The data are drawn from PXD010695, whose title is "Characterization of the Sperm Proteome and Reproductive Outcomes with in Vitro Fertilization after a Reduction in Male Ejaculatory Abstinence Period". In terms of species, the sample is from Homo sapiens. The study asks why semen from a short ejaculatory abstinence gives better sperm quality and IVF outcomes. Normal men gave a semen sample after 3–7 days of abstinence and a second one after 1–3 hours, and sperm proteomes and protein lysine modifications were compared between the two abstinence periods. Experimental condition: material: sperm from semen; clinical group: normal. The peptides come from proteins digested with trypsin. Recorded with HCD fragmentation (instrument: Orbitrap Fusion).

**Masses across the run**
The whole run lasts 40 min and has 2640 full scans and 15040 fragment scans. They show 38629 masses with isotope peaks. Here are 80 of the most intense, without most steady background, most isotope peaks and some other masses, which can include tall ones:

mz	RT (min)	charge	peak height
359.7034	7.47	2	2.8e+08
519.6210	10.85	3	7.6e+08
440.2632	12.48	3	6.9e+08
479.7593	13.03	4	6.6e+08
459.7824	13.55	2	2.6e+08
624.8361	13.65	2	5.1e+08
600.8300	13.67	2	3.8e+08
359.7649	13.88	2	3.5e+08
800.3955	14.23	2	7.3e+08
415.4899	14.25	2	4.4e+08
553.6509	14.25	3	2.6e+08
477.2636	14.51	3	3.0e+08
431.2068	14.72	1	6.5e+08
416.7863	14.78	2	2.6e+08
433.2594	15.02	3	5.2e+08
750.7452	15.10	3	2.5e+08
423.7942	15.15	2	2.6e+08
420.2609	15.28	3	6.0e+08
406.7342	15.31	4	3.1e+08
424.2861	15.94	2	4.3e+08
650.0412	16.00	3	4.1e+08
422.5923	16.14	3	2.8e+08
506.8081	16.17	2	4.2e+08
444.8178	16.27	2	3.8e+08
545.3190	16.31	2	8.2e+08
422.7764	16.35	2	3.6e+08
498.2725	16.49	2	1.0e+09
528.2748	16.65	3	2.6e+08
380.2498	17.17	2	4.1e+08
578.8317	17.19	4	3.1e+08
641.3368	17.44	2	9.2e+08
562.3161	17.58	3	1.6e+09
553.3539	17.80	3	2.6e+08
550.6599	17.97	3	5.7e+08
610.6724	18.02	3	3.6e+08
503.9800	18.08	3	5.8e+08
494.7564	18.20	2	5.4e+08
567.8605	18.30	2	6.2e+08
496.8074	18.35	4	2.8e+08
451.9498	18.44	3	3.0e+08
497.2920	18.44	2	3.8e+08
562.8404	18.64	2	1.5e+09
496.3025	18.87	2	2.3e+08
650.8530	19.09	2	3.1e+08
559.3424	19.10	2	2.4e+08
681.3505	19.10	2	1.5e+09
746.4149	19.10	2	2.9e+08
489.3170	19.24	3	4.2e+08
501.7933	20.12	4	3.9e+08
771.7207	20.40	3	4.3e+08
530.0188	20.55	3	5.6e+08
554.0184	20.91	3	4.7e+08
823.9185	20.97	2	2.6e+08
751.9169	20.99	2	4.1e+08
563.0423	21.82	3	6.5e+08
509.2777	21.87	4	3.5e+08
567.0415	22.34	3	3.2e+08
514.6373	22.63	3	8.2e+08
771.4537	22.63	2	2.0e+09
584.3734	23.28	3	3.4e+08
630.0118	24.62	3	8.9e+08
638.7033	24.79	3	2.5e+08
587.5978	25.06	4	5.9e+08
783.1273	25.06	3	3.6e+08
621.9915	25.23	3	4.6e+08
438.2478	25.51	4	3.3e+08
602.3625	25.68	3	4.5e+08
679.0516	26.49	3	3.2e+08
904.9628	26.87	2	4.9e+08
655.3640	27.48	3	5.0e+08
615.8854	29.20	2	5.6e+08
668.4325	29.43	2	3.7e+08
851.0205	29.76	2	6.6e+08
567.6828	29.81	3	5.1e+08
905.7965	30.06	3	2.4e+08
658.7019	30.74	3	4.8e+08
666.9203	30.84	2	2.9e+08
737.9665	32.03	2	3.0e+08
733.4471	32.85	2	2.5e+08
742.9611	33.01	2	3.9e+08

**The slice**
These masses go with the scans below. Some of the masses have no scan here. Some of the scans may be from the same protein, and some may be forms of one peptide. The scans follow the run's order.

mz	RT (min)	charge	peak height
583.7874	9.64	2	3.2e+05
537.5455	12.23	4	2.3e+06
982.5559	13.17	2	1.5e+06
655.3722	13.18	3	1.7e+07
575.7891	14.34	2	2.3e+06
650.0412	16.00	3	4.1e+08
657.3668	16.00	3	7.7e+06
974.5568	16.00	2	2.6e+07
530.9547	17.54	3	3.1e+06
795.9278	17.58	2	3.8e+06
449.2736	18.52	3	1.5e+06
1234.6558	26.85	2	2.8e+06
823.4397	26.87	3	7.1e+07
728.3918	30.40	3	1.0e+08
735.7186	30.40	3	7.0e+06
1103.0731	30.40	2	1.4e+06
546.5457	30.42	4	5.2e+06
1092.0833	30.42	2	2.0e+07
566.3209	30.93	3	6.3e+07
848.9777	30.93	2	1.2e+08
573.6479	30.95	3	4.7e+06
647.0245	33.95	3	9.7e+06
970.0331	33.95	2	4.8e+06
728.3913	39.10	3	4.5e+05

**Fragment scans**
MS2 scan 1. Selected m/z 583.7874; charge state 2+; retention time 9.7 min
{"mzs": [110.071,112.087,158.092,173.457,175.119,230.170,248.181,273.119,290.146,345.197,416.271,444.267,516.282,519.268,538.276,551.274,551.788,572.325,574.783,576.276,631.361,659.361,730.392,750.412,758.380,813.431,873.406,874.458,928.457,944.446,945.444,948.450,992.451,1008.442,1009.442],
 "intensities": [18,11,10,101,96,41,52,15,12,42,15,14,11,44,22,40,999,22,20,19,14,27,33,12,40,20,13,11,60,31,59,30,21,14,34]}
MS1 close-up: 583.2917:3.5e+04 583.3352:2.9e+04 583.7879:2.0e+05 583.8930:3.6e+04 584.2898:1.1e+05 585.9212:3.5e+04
Proposed peptide: (+229.16)-DVQSAM(+15.99)DR
Posterior probability: 0.99
Runners-up: none
Fragment annotation: 112.087 Imm-R-NH3, 158.092 y1-NH3+, 175.119 y1+, 230.170 intact tag, 273.119 y2-NH3+, 290.146 y2+, 345.197 b1+, 416.271 a2+, 444.267 b2+, 551.788 precursor-CH4SO++, 572.325 b3+, 574.783 precursor-H2O++, 631.361 a4+, 659.361 b4+, 730.392 b5+, 758.380 y7-CH4SO+, 813.431 b6-CH4SO+, 928.457 b7-CH4SO+, 992.451 b7+

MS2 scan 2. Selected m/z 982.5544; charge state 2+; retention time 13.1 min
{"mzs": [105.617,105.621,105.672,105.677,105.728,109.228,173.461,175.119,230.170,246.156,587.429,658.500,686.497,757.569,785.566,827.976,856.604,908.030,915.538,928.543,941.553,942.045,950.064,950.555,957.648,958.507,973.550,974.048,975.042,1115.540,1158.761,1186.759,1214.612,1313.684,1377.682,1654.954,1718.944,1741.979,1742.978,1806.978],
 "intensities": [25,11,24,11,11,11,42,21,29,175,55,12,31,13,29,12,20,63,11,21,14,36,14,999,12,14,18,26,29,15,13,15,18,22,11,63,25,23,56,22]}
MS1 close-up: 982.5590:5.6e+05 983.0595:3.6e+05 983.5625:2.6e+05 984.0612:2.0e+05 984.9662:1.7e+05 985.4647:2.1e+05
Proposed peptide: (+229.16)-K(+229.16)VVATTQM(+15.99)QAADAR
Posterior probability: 0.99
Runners-up: none
Fragment annotation: 175.119 y1+, 230.170 intact tag, 246.156 y2+, 587.429 b1+, 658.500 a2+, 686.497 b2+, 757.569 a3+, 785.566 b3+, 856.604 b4+, 950.555 precursor-CH4SO++, 957.648 b5+, 973.550 precursor-H2O++, 974.048 precursor-NH3++, 1115.540 y11-CH4SO+, 1158.761 a7+, 1186.759 b7+, 1214.612 y12-CH4SO+, 1313.684 y13-CH4SO+, 1377.682 y13+, 1654.954 b12-CH4SO+, 1718.944 b12+

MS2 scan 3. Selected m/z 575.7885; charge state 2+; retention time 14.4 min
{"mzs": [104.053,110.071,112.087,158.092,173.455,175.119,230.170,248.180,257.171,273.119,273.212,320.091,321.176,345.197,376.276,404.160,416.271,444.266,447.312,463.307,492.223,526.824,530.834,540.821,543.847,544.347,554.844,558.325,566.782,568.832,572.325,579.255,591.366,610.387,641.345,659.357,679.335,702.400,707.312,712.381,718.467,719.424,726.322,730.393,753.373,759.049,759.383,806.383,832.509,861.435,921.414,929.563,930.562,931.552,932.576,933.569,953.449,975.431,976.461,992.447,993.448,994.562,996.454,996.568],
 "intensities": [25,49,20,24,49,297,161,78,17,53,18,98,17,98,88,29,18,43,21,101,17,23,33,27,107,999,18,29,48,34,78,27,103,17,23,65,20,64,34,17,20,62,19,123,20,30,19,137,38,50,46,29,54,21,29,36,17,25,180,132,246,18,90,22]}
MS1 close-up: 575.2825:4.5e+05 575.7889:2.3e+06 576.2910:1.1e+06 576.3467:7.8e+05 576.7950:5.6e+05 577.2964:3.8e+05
Relative to scan 1, this peptide measures about 16.00 Da lighter. Shared peaks include scan 1's b1+, b2+, b3+, b4+, b5+ and y1+. Moved by the same mass: scan 1's b7+ to 976.461.
Proposed peptide: (+229.16)-DVQSAMDR
Posterior probability: 0.99
Runners-up: none
Fragment annotation: 104.053 Imm-M, 112.087 Imm-R-NH3, 158.092 y1-NH3+, 175.119 y1+, 230.170 intact tag, 273.119 y2-NH3+, 345.197 b1+, 404.160 y3-NH3+, 416.271 a2+, 444.266 b2+, 492.223 y4+, 566.782 precursor-H2O++, 572.325 b3+, 579.255 y5+, 641.345 b4-H2O+, 659.357 b4+, 702.400 a5+, 707.312 y6+, 712.381 b5-H2O+, 730.393 b5+, 806.383 y7+, 861.435 b6+, 976.461 b7+

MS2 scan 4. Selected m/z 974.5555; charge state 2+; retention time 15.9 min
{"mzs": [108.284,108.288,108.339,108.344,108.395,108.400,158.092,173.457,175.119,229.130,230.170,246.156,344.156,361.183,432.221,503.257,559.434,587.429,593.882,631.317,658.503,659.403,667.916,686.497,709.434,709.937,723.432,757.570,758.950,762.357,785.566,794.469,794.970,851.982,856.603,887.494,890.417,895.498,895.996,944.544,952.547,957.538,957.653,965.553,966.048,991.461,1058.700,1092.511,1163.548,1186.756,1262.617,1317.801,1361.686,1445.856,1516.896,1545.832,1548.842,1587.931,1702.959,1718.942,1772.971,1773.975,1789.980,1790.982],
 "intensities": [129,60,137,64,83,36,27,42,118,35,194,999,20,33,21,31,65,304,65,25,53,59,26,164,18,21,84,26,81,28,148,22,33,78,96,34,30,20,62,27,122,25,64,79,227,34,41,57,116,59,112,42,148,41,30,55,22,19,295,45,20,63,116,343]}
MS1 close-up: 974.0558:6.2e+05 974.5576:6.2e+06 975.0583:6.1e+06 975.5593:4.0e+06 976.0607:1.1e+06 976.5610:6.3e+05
Against scan 2, the neutral mass is about 16.00 Da lighter. Recurring here: scan 2's b1+, b2+, b3+, b4+, b5+, b7+, y1+ and y2+. Shifted by that mass: scan 2's b12+ to 1702.959, y13+ to 1361.686.
Proposed peptide: (+229.16)-K(+229.16)VVATTQMQAADAR
Posterior probability: 0.99
Runners-up: none
Fragment annotation: 158.092 y1-NH3+, 175.119 y1+, 229.130 y2-NH3+, 230.170 intact tag, 246.156 y2+, 344.156 y3-NH3+, 361.183 y3+, 432.221 y4+, 503.257 y5+, 559.434 a1+, 587.429 b1+, 593.882 b7++, 631.317 y6+, 658.503 a2+, 659.403 b8++, 686.497 b2+, 723.432 b9++, 757.570 a3+, 758.950 b10++, 762.357 y7+, 785.566 b3+, 794.469 b11++, 794.970 b11++ M+1, 851.982 b12++, 856.603 b4+, 887.494 b13++, 890.417 y8+, 957.653 b5+, 965.553 precursor-H2O++, 966.048 precursor-NH3++, 991.461 y9+, 1058.700 b6+, 1092.511 y10+, 1163.548 y11+, 1186.756 b7+, 1262.617 y12+, 1317.801 b8+, 1361.686 y13+, 1445.856 b9+, 1516.896 b10+, 1587.931 b11+, 1702.959 b12+

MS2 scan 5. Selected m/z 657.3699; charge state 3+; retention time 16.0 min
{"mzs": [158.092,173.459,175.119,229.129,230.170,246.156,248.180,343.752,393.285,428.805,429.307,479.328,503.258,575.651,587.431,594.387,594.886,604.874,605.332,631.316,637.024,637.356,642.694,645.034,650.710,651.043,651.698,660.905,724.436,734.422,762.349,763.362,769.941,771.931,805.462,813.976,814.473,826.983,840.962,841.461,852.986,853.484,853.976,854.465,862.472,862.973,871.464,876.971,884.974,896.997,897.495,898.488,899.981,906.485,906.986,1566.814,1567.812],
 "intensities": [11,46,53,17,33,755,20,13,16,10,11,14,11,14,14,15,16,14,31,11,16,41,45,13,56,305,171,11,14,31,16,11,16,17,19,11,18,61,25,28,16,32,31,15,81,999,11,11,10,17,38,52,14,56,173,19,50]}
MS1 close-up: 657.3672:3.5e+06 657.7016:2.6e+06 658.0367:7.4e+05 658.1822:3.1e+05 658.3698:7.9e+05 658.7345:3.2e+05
Proposed peptide: no confident match

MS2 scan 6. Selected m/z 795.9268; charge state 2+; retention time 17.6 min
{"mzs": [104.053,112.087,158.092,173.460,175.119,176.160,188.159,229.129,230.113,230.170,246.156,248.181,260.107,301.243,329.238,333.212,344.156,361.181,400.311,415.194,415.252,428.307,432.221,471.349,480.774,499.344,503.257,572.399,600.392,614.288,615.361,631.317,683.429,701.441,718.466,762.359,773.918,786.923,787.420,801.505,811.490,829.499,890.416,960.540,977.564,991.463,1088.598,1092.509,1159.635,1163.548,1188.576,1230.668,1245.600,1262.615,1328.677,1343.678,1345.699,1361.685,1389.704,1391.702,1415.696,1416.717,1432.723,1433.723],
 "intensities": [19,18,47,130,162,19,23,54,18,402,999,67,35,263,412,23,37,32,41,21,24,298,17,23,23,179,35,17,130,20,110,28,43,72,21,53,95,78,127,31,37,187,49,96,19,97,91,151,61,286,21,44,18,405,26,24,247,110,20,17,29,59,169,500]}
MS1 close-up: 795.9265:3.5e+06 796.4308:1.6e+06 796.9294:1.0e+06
Relative to scan 4, the neutral mass is about 357.26 Da lighter. Recurring here: scan 4's y5+, y6+, y7+, y8+, y9+, y10+, y11+ and y12+. Moved by the same mass: that scan's b2+ to 329.238 (b1+ here), b3+ to 428.307 (b2+ here), b4+ to 499.344 (b3+ here), b5+ to 600.392 (b4+ here), b6+ to 701.441 (b5+ here).
Proposed peptide: (+229.16)-VVATTQMQAADAR
Posterior probability: 0.99
Runners-up: none
Fragment annotation: 104.053 Imm-M, 112.087 Imm-R-NH3, 158.092 y1-NH3+, 175.119 y1+, 229.129 y2-NH3+, 230.113 internal TQ, 230.170 intact tag, 246.156 y2+, 260.107 internal QM, 301.243 a1+, 329.238 b1+, 344.156 y3-NH3+, 361.181 y3+, 400.311 a2+, 415.194 y4-NH3+, 428.307 b2+, 432.221 y4+, 471.349 a3+, 499.344 b3+, 503.257 y5+, 572.399 a4+, 600.392 b4+, 614.288 y6-NH3+, 631.317 y6+, 683.429 b5-H2O+, 701.441 b5+, 762.359 y7+, 786.923 precursor-H2O++, 787.420 precursor-NH3++, 801.505 a6+, 811.490 b6-H2O+, 829.499 b6+, 890.416 y8+, 960.540 b7+, 991.463 y9+, 1088.598 b8+, 1092.509 y10+, 1159.635 b9+, 1163.548 y11+, 1230.668 b10+, 1245.600 y12-NH3+, 1262.615 y12+, 1328.677 b11-NH3+, 1345.699 b11+

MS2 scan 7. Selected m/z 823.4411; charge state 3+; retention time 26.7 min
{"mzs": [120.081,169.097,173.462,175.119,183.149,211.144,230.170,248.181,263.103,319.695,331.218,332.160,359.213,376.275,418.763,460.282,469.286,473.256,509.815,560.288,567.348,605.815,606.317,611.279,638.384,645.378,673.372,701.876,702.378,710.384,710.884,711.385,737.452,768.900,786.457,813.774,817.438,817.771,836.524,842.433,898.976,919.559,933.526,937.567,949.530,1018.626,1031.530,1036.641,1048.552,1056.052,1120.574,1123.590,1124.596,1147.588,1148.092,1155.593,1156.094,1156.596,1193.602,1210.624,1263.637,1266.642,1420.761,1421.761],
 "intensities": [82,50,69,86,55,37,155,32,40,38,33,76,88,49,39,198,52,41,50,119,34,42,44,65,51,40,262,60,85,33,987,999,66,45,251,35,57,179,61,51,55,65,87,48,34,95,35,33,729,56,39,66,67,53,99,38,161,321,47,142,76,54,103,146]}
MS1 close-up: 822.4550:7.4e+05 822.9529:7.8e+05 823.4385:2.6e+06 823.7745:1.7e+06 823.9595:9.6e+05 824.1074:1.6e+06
Proposed peptide: (+229.16)-ENSLLFDPLSSSSSNK(+229.16)ER
Posterior probability: 0.99
Runners-up: none
Fragment annotation: 120.081 Imm-F, 175.119 y1+, 183.149 internal PL-CO, 211.144 internal PL, 230.170 intact tag, 263.103 internal FD, 359.213 b1+, 473.256 b2+, 560.288 b3+, 605.815 y9++, 606.317 y9++ M+1, 645.378 a4+, 673.372 b4+, 701.876 y11-H2O++, 702.378 y11-H2O++ M+1, 710.884 y11++, 711.385 y11++ M+1, 786.457 b5+, 817.438 precursor-H2O+++, 817.771 precursor-NH3+++, 933.526 b6+, 949.530 y6+, 1031.530 b7-NH3+, 1048.552 b7+, 1123.590 y8+, 1124.596 y8+ M+1, 1193.602 y9-NH3+, 1210.624 y9+, 1420.761 y11+, 1421.761 y11+ M+1

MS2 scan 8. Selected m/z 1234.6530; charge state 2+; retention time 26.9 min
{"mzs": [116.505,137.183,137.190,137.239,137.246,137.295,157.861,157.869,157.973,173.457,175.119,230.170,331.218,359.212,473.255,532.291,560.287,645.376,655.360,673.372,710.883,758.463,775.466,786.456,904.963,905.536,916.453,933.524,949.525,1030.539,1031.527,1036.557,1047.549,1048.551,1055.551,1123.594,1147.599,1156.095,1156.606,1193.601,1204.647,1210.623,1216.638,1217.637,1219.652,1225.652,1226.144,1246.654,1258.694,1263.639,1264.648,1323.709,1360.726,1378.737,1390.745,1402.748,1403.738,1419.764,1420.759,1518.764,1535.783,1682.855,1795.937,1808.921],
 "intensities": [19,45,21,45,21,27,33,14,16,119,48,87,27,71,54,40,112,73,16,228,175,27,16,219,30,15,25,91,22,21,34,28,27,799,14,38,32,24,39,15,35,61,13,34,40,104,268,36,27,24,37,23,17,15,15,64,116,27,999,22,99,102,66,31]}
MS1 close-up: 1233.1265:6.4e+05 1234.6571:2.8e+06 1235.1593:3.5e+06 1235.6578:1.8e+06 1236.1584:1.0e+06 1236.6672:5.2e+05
The same neutral mass as scan 7, at another charge and at about the same time. Shared peaks include scan 7's b6+, b7+, y1+, y6+, y8+, y9+, y11+ and y11++.
Proposed peptide: (+229.16)-ENSLLFDPLSSSSSNK(+229.16)ER
Posterior probability: 0.99
Runners-up: none
Fragment annotation: 175.119 y1+, 230.170 intact tag, 331.218 a1+, 359.212 b1+, 473.255 b2+, 532.291 a3+, 560.287 b3+, 645.376 a4+, 655.360 b4-H2O+, 673.372 b4+, 710.883 y11++, 758.463 a5+, 775.466 y4+, 786.456 b5+, 933.524 b6+, 949.525 y6+, 1030.539 b7-H2O+, 1031.527 b7-NH3+, 1036.557 y7+, 1048.551 b7+, 1055.551 y17++, 1123.594 y8+, 1147.599 b17++, 1193.601 y9-NH3+, 1210.623 y9+, 1225.652 precursor-H2O++, 1226.144 precursor-NH3++, 1258.694 b9+, 1323.709 y10+, 1402.748 y11-H2O+, 1403.738 y11-NH3+, 1420.759 y11+, 1518.764 y12-NH3+, 1535.783 y12+, 1682.855 y13+, 1795.937 y14+

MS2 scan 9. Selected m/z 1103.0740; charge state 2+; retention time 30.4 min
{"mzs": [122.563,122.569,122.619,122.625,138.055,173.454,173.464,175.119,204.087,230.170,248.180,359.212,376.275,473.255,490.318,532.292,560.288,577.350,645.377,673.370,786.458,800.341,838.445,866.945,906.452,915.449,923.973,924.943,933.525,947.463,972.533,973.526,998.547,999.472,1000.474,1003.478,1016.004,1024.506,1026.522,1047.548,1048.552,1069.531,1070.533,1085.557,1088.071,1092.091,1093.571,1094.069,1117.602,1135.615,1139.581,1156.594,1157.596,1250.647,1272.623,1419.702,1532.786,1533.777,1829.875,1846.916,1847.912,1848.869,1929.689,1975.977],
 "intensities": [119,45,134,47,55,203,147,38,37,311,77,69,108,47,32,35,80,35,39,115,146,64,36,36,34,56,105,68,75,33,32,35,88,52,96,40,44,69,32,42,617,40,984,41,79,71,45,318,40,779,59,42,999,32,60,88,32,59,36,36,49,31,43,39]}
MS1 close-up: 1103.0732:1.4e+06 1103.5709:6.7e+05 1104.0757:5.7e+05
Compared with scan 8, the neutral mass is about 263.16 Da lighter. Shared peaks include that scan's b1+, b2+, b3+, b4+, b5+ and b6+. Moved by the same mass, divided by the ion's charge: scan 8's y12+ to 1272.623 (y10+ here), y13+ to 1419.702 (y11+ here), y14+ to 1532.786 (y12+ here), y17++ to 923.973 (y15++ here).
Proposed peptide: (+229.16)-ENSLLFDPLSSSSSNK(+229.16) with a sodium ion in place of a proton (+21.982 Da); the site is not settled
Posterior probability: 0.90
Runners-up: none
Fragment annotation: 230.170 intact tag, 359.212 b1+, 376.275 y1+, 473.255 b2+, 490.318 y2+, 532.292 a3+, 560.288 b3+, 577.350 y3+, 645.377 a4+, 673.370 b4+, 786.458 b5+, 838.445 y6+, 866.945 y14++, 915.449 y15-NH3++, 923.973 y15++, 933.525 b6+, 1070.533 b7+, 1094.069 precursor-H2O++, 1117.602 y9-H2O+, 1135.615 y9+, 1272.623 y10+, 1419.702 y11+, 1532.786 y12+, 1533.777 y12+ M+1, 1829.875 b15+

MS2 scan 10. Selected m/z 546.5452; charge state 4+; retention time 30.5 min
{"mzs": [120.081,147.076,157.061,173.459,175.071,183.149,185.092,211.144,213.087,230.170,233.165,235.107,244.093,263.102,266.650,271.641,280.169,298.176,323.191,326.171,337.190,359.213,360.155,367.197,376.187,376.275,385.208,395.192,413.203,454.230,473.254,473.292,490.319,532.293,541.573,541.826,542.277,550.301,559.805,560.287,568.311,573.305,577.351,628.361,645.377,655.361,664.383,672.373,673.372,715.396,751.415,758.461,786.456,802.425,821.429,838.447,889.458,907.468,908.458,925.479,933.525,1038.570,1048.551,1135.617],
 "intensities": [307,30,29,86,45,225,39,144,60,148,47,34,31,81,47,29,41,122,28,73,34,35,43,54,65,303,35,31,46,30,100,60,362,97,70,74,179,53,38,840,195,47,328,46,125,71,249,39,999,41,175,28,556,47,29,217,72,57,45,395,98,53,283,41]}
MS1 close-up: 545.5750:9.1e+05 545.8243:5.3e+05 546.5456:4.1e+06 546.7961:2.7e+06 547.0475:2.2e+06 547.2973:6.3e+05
Compared with scan 9, the neutral mass is about 21.98 Da lighter. The peaks in common include that scan's b4+, b5+, b6+, y1+, y2+, y3+, y6+ and y9+. Shifted by that mass: that scan's b7+ to 1048.551.
Proposed peptide: (+229.16)-ENSLLFDPLSSSSSNK(+229.16)
Posterior probability: 0.99
Runners-up: none
Fragment annotation: 120.081 Imm-F, 147.076 internal SS-CO, 157.061 internal SS-H2O, 175.071 internal SS, 183.149 internal PL-CO, 185.092 internal DP-CO, 211.144 internal PL, 213.087 internal DP, 230.170 intact tag, 235.107 internal FD-CO, 263.102 internal FD, 298.176 internal PLS, 326.171 internal DPL, 359.213 b1+, 360.155 internal FDP, 376.187 internal LFD, 376.275 y1+, 385.208 internal PLSS, 413.203 internal DPLS, 473.254 b2+, 473.292 y2-NH3+, 490.319 y2+, 532.293 a3+, 542.277 b3-H2O+, 560.287 b3+, 568.311 y9++, 577.351 y3+, 645.377 a4+, 655.361 b4-H2O+, 664.383 y4+, 673.372 b4+, 751.415 y5+, 758.461 a5+, 786.456 b5+, 838.447 y6+, 907.468 y7-H2O+, 908.458 y7-NH3+, 925.479 y7+, 933.525 b6+, 1038.570 y8+, 1048.551 b7+, 1135.617 y9+

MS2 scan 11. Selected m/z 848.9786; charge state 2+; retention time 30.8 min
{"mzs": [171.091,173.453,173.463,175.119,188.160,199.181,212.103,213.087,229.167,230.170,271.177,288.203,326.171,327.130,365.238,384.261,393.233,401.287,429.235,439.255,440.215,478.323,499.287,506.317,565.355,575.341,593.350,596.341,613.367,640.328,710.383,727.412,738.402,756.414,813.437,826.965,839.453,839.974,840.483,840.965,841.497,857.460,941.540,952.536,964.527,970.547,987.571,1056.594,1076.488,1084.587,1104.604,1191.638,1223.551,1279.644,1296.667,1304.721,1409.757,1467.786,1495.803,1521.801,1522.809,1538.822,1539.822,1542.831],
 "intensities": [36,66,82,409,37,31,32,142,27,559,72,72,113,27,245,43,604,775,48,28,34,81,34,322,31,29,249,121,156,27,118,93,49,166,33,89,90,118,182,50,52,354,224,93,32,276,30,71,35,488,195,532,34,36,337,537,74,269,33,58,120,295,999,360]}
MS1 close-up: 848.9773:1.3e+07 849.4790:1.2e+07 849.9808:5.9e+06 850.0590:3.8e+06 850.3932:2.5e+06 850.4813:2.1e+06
Proposed peptide: (+229.16)-YLSYTLNPDLIR
Posterior probability: 0.99
Runners-up: none
Fragment annotation: 175.119 y1+, 212.103 internal NP, 213.087 internal PD, 230.170 intact tag, 271.177 y2-NH3+, 288.203 y2+, 326.171 internal PDL, 327.130 internal NPD, 365.238 a1+, 384.261 y3-NH3+, 393.233 b1+, 401.287 y3+, 439.255 internal PDLI, 440.215 internal LNPD, 478.323 a2+, 499.287 y4-NH3+, 506.317 b2+, 565.355 a3+, 575.341 b3-H2O+, 593.350 b3+, 596.341 y5-NH3+, 613.367 y5+, 710.383 y6-NH3+, 727.412 y6+, 738.402 b4-H2O+, 756.414 b4+, 839.453 b5-H2O+, 839.974 precursor-H2O++, 840.483 precursor-H2O++ M+1, 857.460 b5+, 941.540 y8+, 952.536 b6-H2O+, 970.547 b6+, 1056.594 a7+, 1084.587 b7+, 1104.604 y9+, 1191.638 y10+, 1279.644 b9-NH3+, 1296.667 b9+, 1304.721 y11+, 1409.757 b10+

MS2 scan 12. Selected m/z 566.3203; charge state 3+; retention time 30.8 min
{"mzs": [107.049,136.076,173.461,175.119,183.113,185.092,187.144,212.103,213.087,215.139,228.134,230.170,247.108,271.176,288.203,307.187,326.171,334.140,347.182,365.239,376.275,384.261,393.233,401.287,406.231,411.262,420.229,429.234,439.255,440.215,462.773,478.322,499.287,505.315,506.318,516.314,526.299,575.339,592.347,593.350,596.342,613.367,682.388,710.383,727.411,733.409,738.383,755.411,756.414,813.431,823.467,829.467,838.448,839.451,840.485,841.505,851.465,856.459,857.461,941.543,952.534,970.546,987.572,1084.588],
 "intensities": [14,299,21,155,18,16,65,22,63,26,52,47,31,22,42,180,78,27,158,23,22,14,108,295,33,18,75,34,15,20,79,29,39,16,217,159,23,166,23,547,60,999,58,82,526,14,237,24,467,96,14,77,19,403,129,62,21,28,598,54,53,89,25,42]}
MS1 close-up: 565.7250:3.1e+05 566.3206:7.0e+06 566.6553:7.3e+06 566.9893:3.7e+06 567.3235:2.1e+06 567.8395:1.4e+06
The same neutral mass as scan 11, in a different charge state and at about the same time. Shared peaks include that scan's b6+, b7+, y1+, y2+, y3+, y5+, y6+ and y8+.
Proposed peptide: (+229.16)-YLSYTLNPDLIR
Posterior probability: 0.99
Runners-up: none
Fragment annotation: 136.076 Imm-Y, 175.119 y1+, 185.092 internal PD-CO, 187.144 internal TL-CO, 212.103 internal NP, 213.087 internal PD, 215.139 internal TL, 228.134 internal LN, 230.170 intact tag, 271.176 y2-NH3+, 288.203 y2+, 307.187 y5++, 326.171 internal PDL, 365.239 a1+, 384.261 y3-NH3+, 393.233 b1+, 401.287 y3+, 439.255 internal PDLI, 440.215 internal LNPD, 478.322 a2+, 499.287 y4-NH3+, 506.318 b2+, 516.314 y4+, 575.339 b3-H2O+, 593.350 b3+, 596.342 y5-NH3+, 613.367 y5+, 710.383 y6-NH3+, 727.411 y6+, 756.414 b4+, 823.467 y7-NH3+, 829.467 a5+, 839.451 b5-H2O+, 857.461 b5+, 941.543 y8+, 952.534 b6-H2O+, 970.546 b6+, 1084.588 b7+

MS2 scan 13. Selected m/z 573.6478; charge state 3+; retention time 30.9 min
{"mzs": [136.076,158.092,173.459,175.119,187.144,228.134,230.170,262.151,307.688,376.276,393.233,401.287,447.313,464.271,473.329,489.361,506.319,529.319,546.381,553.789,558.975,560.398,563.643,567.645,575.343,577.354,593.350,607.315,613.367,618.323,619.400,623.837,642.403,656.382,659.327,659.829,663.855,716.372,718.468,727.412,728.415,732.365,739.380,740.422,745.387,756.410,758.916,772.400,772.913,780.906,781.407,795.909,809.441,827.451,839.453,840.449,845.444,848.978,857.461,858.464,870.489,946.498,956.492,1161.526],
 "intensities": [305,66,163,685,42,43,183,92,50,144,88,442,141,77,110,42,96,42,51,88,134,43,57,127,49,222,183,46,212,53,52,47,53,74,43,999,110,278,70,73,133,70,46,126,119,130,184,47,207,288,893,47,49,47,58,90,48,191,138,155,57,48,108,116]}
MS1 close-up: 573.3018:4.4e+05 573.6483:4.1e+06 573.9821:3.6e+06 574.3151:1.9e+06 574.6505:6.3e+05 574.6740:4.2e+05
Proposed peptide: no confident match

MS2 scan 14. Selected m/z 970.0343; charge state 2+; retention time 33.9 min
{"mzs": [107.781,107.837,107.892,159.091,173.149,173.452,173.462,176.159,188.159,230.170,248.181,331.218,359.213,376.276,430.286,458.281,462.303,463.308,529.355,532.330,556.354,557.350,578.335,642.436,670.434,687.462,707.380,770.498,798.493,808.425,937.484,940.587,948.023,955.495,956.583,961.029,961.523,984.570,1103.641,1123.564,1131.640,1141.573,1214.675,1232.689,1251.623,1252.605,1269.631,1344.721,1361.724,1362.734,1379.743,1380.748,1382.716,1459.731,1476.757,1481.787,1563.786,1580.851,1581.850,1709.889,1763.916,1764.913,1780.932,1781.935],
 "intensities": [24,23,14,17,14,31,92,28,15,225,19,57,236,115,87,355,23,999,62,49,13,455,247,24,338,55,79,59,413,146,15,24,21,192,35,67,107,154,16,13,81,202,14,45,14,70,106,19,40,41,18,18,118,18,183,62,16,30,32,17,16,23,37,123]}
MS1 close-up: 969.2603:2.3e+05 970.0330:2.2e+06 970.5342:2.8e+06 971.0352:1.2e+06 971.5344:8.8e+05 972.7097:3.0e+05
Proposed peptide: (+229.16)-EVVLQWFTEN(+0.98)SK(+229.16)
Posterior probability: 0.99
Runners-up: none
Fragment annotation: 159.091 Imm-W, 230.170 intact tag, 331.218 a1+, 359.213 b1+, 376.276 y1+, 430.286 a2+, 458.281 b2+, 463.308 y2+, 529.355 a3+, 557.350 b3+, 578.335 y3+, 642.436 a4+, 670.434 b4+, 707.380 y4+, 770.498 a5+, 798.493 b5+, 808.425 y5+, 937.484 y6-H2O+, 955.495 y6+, 956.583 a6+, 961.029 precursor-H2O++, 961.523 precursor-NH3++, 984.570 b6+, 1103.641 a7+, 1123.564 y7-H2O+, 1131.640 b7+, 1141.573 y7+, 1214.675 b8-H2O+, 1232.689 b8+, 1251.623 y8-H2O+, 1252.605 y8-NH3+, 1269.631 y8+, 1361.724 b9+, 1362.734 b9+ M+1, 1382.716 y9+, 1459.731 b10-NH3+, 1476.757 b10+, 1481.787 y10+, 1563.786 b11+, 1580.851 y11+, 1581.850 y11+ M+1

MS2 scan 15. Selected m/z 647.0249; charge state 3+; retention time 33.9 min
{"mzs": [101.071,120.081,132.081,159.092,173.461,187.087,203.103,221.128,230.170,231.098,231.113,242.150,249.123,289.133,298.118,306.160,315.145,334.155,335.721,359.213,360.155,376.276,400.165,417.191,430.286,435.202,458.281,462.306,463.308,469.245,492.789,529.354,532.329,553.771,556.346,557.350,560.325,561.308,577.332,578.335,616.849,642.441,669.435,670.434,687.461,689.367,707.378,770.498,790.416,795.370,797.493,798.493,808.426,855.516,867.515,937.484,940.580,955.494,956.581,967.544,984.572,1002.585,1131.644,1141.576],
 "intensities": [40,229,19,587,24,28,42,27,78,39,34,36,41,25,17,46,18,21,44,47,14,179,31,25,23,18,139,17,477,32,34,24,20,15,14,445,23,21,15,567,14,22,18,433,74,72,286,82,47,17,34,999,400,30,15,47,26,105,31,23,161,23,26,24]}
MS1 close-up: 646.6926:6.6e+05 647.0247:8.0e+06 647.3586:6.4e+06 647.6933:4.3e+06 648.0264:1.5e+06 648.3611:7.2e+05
The same neutral mass as scan 14, in a different charge state and at about the same time. Recurring here: that scan's b7+, y1+, y2+, y3+, y4+, y5+, y6+ and y7+.
Proposed peptide: (+229.16)-EVVLQWFTEN(+0.98)SK(+229.16)
Posterior probability: 0.99
Runners-up: none
Fragment annotation: 101.071 Imm-Q, 120.081 Imm-F, 159.092 Imm-W, 203.103 internal TE-CO, 221.128 internal FT-CO, 230.170 intact tag, 231.098 internal TE, 231.113 internal FT-H2O, 242.150 internal LQ, 249.123 internal FT, 306.160 internal WF-CO, 315.145 internal QW, 334.155 internal WF, 359.213 b1+, 376.276 y1+, 417.191 internal WFT-H2O, 430.286 a2+, 435.202 internal WFT, 458.281 b2+, 463.308 y2+, 469.245 y6-H2O++, 529.354 a3+, 557.350 b3+, 560.325 y3-H2O+, 561.308 y3-NH3+, 578.335 y3+, 642.441 a4+, 670.434 b4+, 689.367 y4-H2O+, 707.378 y4+, 770.498 a5+, 790.416 y5-H2O+, 798.493 b5+, 808.426 y5+, 937.484 y6-H2O+, 955.494 y6+, 956.581 a6+, 967.544 b6-NH3+, 984.572 b6+, 1131.644 b7+, 1141.576 y7+

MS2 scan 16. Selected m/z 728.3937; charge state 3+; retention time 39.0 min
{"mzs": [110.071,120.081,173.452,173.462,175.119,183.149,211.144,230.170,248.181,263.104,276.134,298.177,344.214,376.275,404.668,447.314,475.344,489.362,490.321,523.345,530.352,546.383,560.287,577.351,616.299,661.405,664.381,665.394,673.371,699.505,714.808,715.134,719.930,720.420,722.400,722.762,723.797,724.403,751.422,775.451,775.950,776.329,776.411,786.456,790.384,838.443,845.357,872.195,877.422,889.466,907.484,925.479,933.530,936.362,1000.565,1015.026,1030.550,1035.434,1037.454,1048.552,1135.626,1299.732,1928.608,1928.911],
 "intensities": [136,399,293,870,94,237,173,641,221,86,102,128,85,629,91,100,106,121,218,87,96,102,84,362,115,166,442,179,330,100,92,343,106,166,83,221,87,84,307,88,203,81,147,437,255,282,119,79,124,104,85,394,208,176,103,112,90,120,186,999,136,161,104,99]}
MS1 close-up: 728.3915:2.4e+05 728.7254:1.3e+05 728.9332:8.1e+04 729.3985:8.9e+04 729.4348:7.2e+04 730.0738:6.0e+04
The same neutral mass as scan 10, in a different charge state, but 9 min later. Recurring here: scan 10's y1+, y2+, y3+, y4+, y5+, y6+, y7+ and y9+.
Proposed peptide: (+229.16)-ENSLLFDPLSSSSSNK(+229.16)
Posterior probability: 0.98
Runners-up: none
Fragment annotation: 120.081 Imm-F, 183.149 internal PL-CO, 211.144 internal PL, 230.170 intact tag, 263.104 internal FD, 298.177 internal PLS, 376.275 y1+, 490.321 y2+, 560.287 b3+, 577.351 y3+, 664.381 y4+, 673.371 b4+, 722.400 precursor-H2O+++, 751.422 y5+, 786.456 b5+, 838.443 y6+, 925.479 y7+, 933.530 b6+, 1030.550 b7-H2O+, 1048.552 b7+, 1135.626 y9+

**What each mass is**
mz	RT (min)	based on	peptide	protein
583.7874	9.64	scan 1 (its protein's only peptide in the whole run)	(+229.16)-DVQSAM(+15.99)DR	UBR3 (rests on one peptide)
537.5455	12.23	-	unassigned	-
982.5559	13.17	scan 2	(+229.16)-K(+229.16)VVATTQM(+15.99)QAADAR	ANPEP
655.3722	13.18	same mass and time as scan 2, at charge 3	(+229.16)-K(+229.16)VVATTQM(+15.99)QAADAR	ANPEP
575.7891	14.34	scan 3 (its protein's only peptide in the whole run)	(+229.16)-DVQSAMDR	UBR3 (rests on one peptide)
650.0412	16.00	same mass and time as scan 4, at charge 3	(+229.16)-K(+229.16)VVATTQMQAADAR	ANPEP
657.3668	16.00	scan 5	unassigned	-
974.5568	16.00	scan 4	(+229.16)-K(+229.16)VVATTQMQAADAR	ANPEP
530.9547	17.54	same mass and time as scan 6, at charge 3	(+229.16)-VVATTQMQAADAR	ANPEP
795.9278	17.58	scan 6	(+229.16)-VVATTQMQAADAR	ANPEP
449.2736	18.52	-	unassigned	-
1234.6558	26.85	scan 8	(+229.16)-ENSLLFDPLSSSSSNK(+229.16)ER	ANPEP
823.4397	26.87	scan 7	(+229.16)-ENSLLFDPLSSSSSNK(+229.16)ER	ANPEP
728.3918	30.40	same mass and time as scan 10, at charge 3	(+229.16)-ENSLLFDPLSSSSSNK(+229.16)	ANPEP
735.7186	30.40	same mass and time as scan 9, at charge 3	(+229.16)-ENSLLFDPLSSSSSNK(+229.16) with a sodium ion in place of a proton (+21.982 Da); the site is not settled	ANPEP
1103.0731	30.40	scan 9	(+229.16)-ENSLLFDPLSSSSSNK(+229.16) with a sodium ion in place of a proton (+21.982 Da) (unlocalised)	ANPEP
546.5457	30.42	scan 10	(+229.16)-ENSLLFDPLSSSSSNK(+229.16)	ANPEP
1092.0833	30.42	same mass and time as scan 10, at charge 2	(+229.16)-ENSLLFDPLSSSSSNK(+229.16)	ANPEP
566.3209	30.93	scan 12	(+229.16)-YLSYTLNPDLIR	ANPEP
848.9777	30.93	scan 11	(+229.16)-YLSYTLNPDLIR	ANPEP
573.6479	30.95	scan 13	unassigned	-
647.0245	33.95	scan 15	(+229.16)-EVVLQWFTEN(+0.98)SK(+229.16)	ANPEP
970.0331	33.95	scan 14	(+229.16)-EVVLQWFTEN(+0.98)SK(+229.16)	ANPEP
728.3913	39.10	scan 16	(+229.16)-ENSLLFDPLSSSSSNK(+229.16)	ANPEP

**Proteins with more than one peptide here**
- Scans 2, 4, 6, 7, 8, 9, 10, 11, 12, 14, 15 and 16: 6 peptides of Aminopeptidase N (ANPEP, P15144). These scans cover residues 205-218, 364-381, 844-855 and 956-967 of its 967 residues.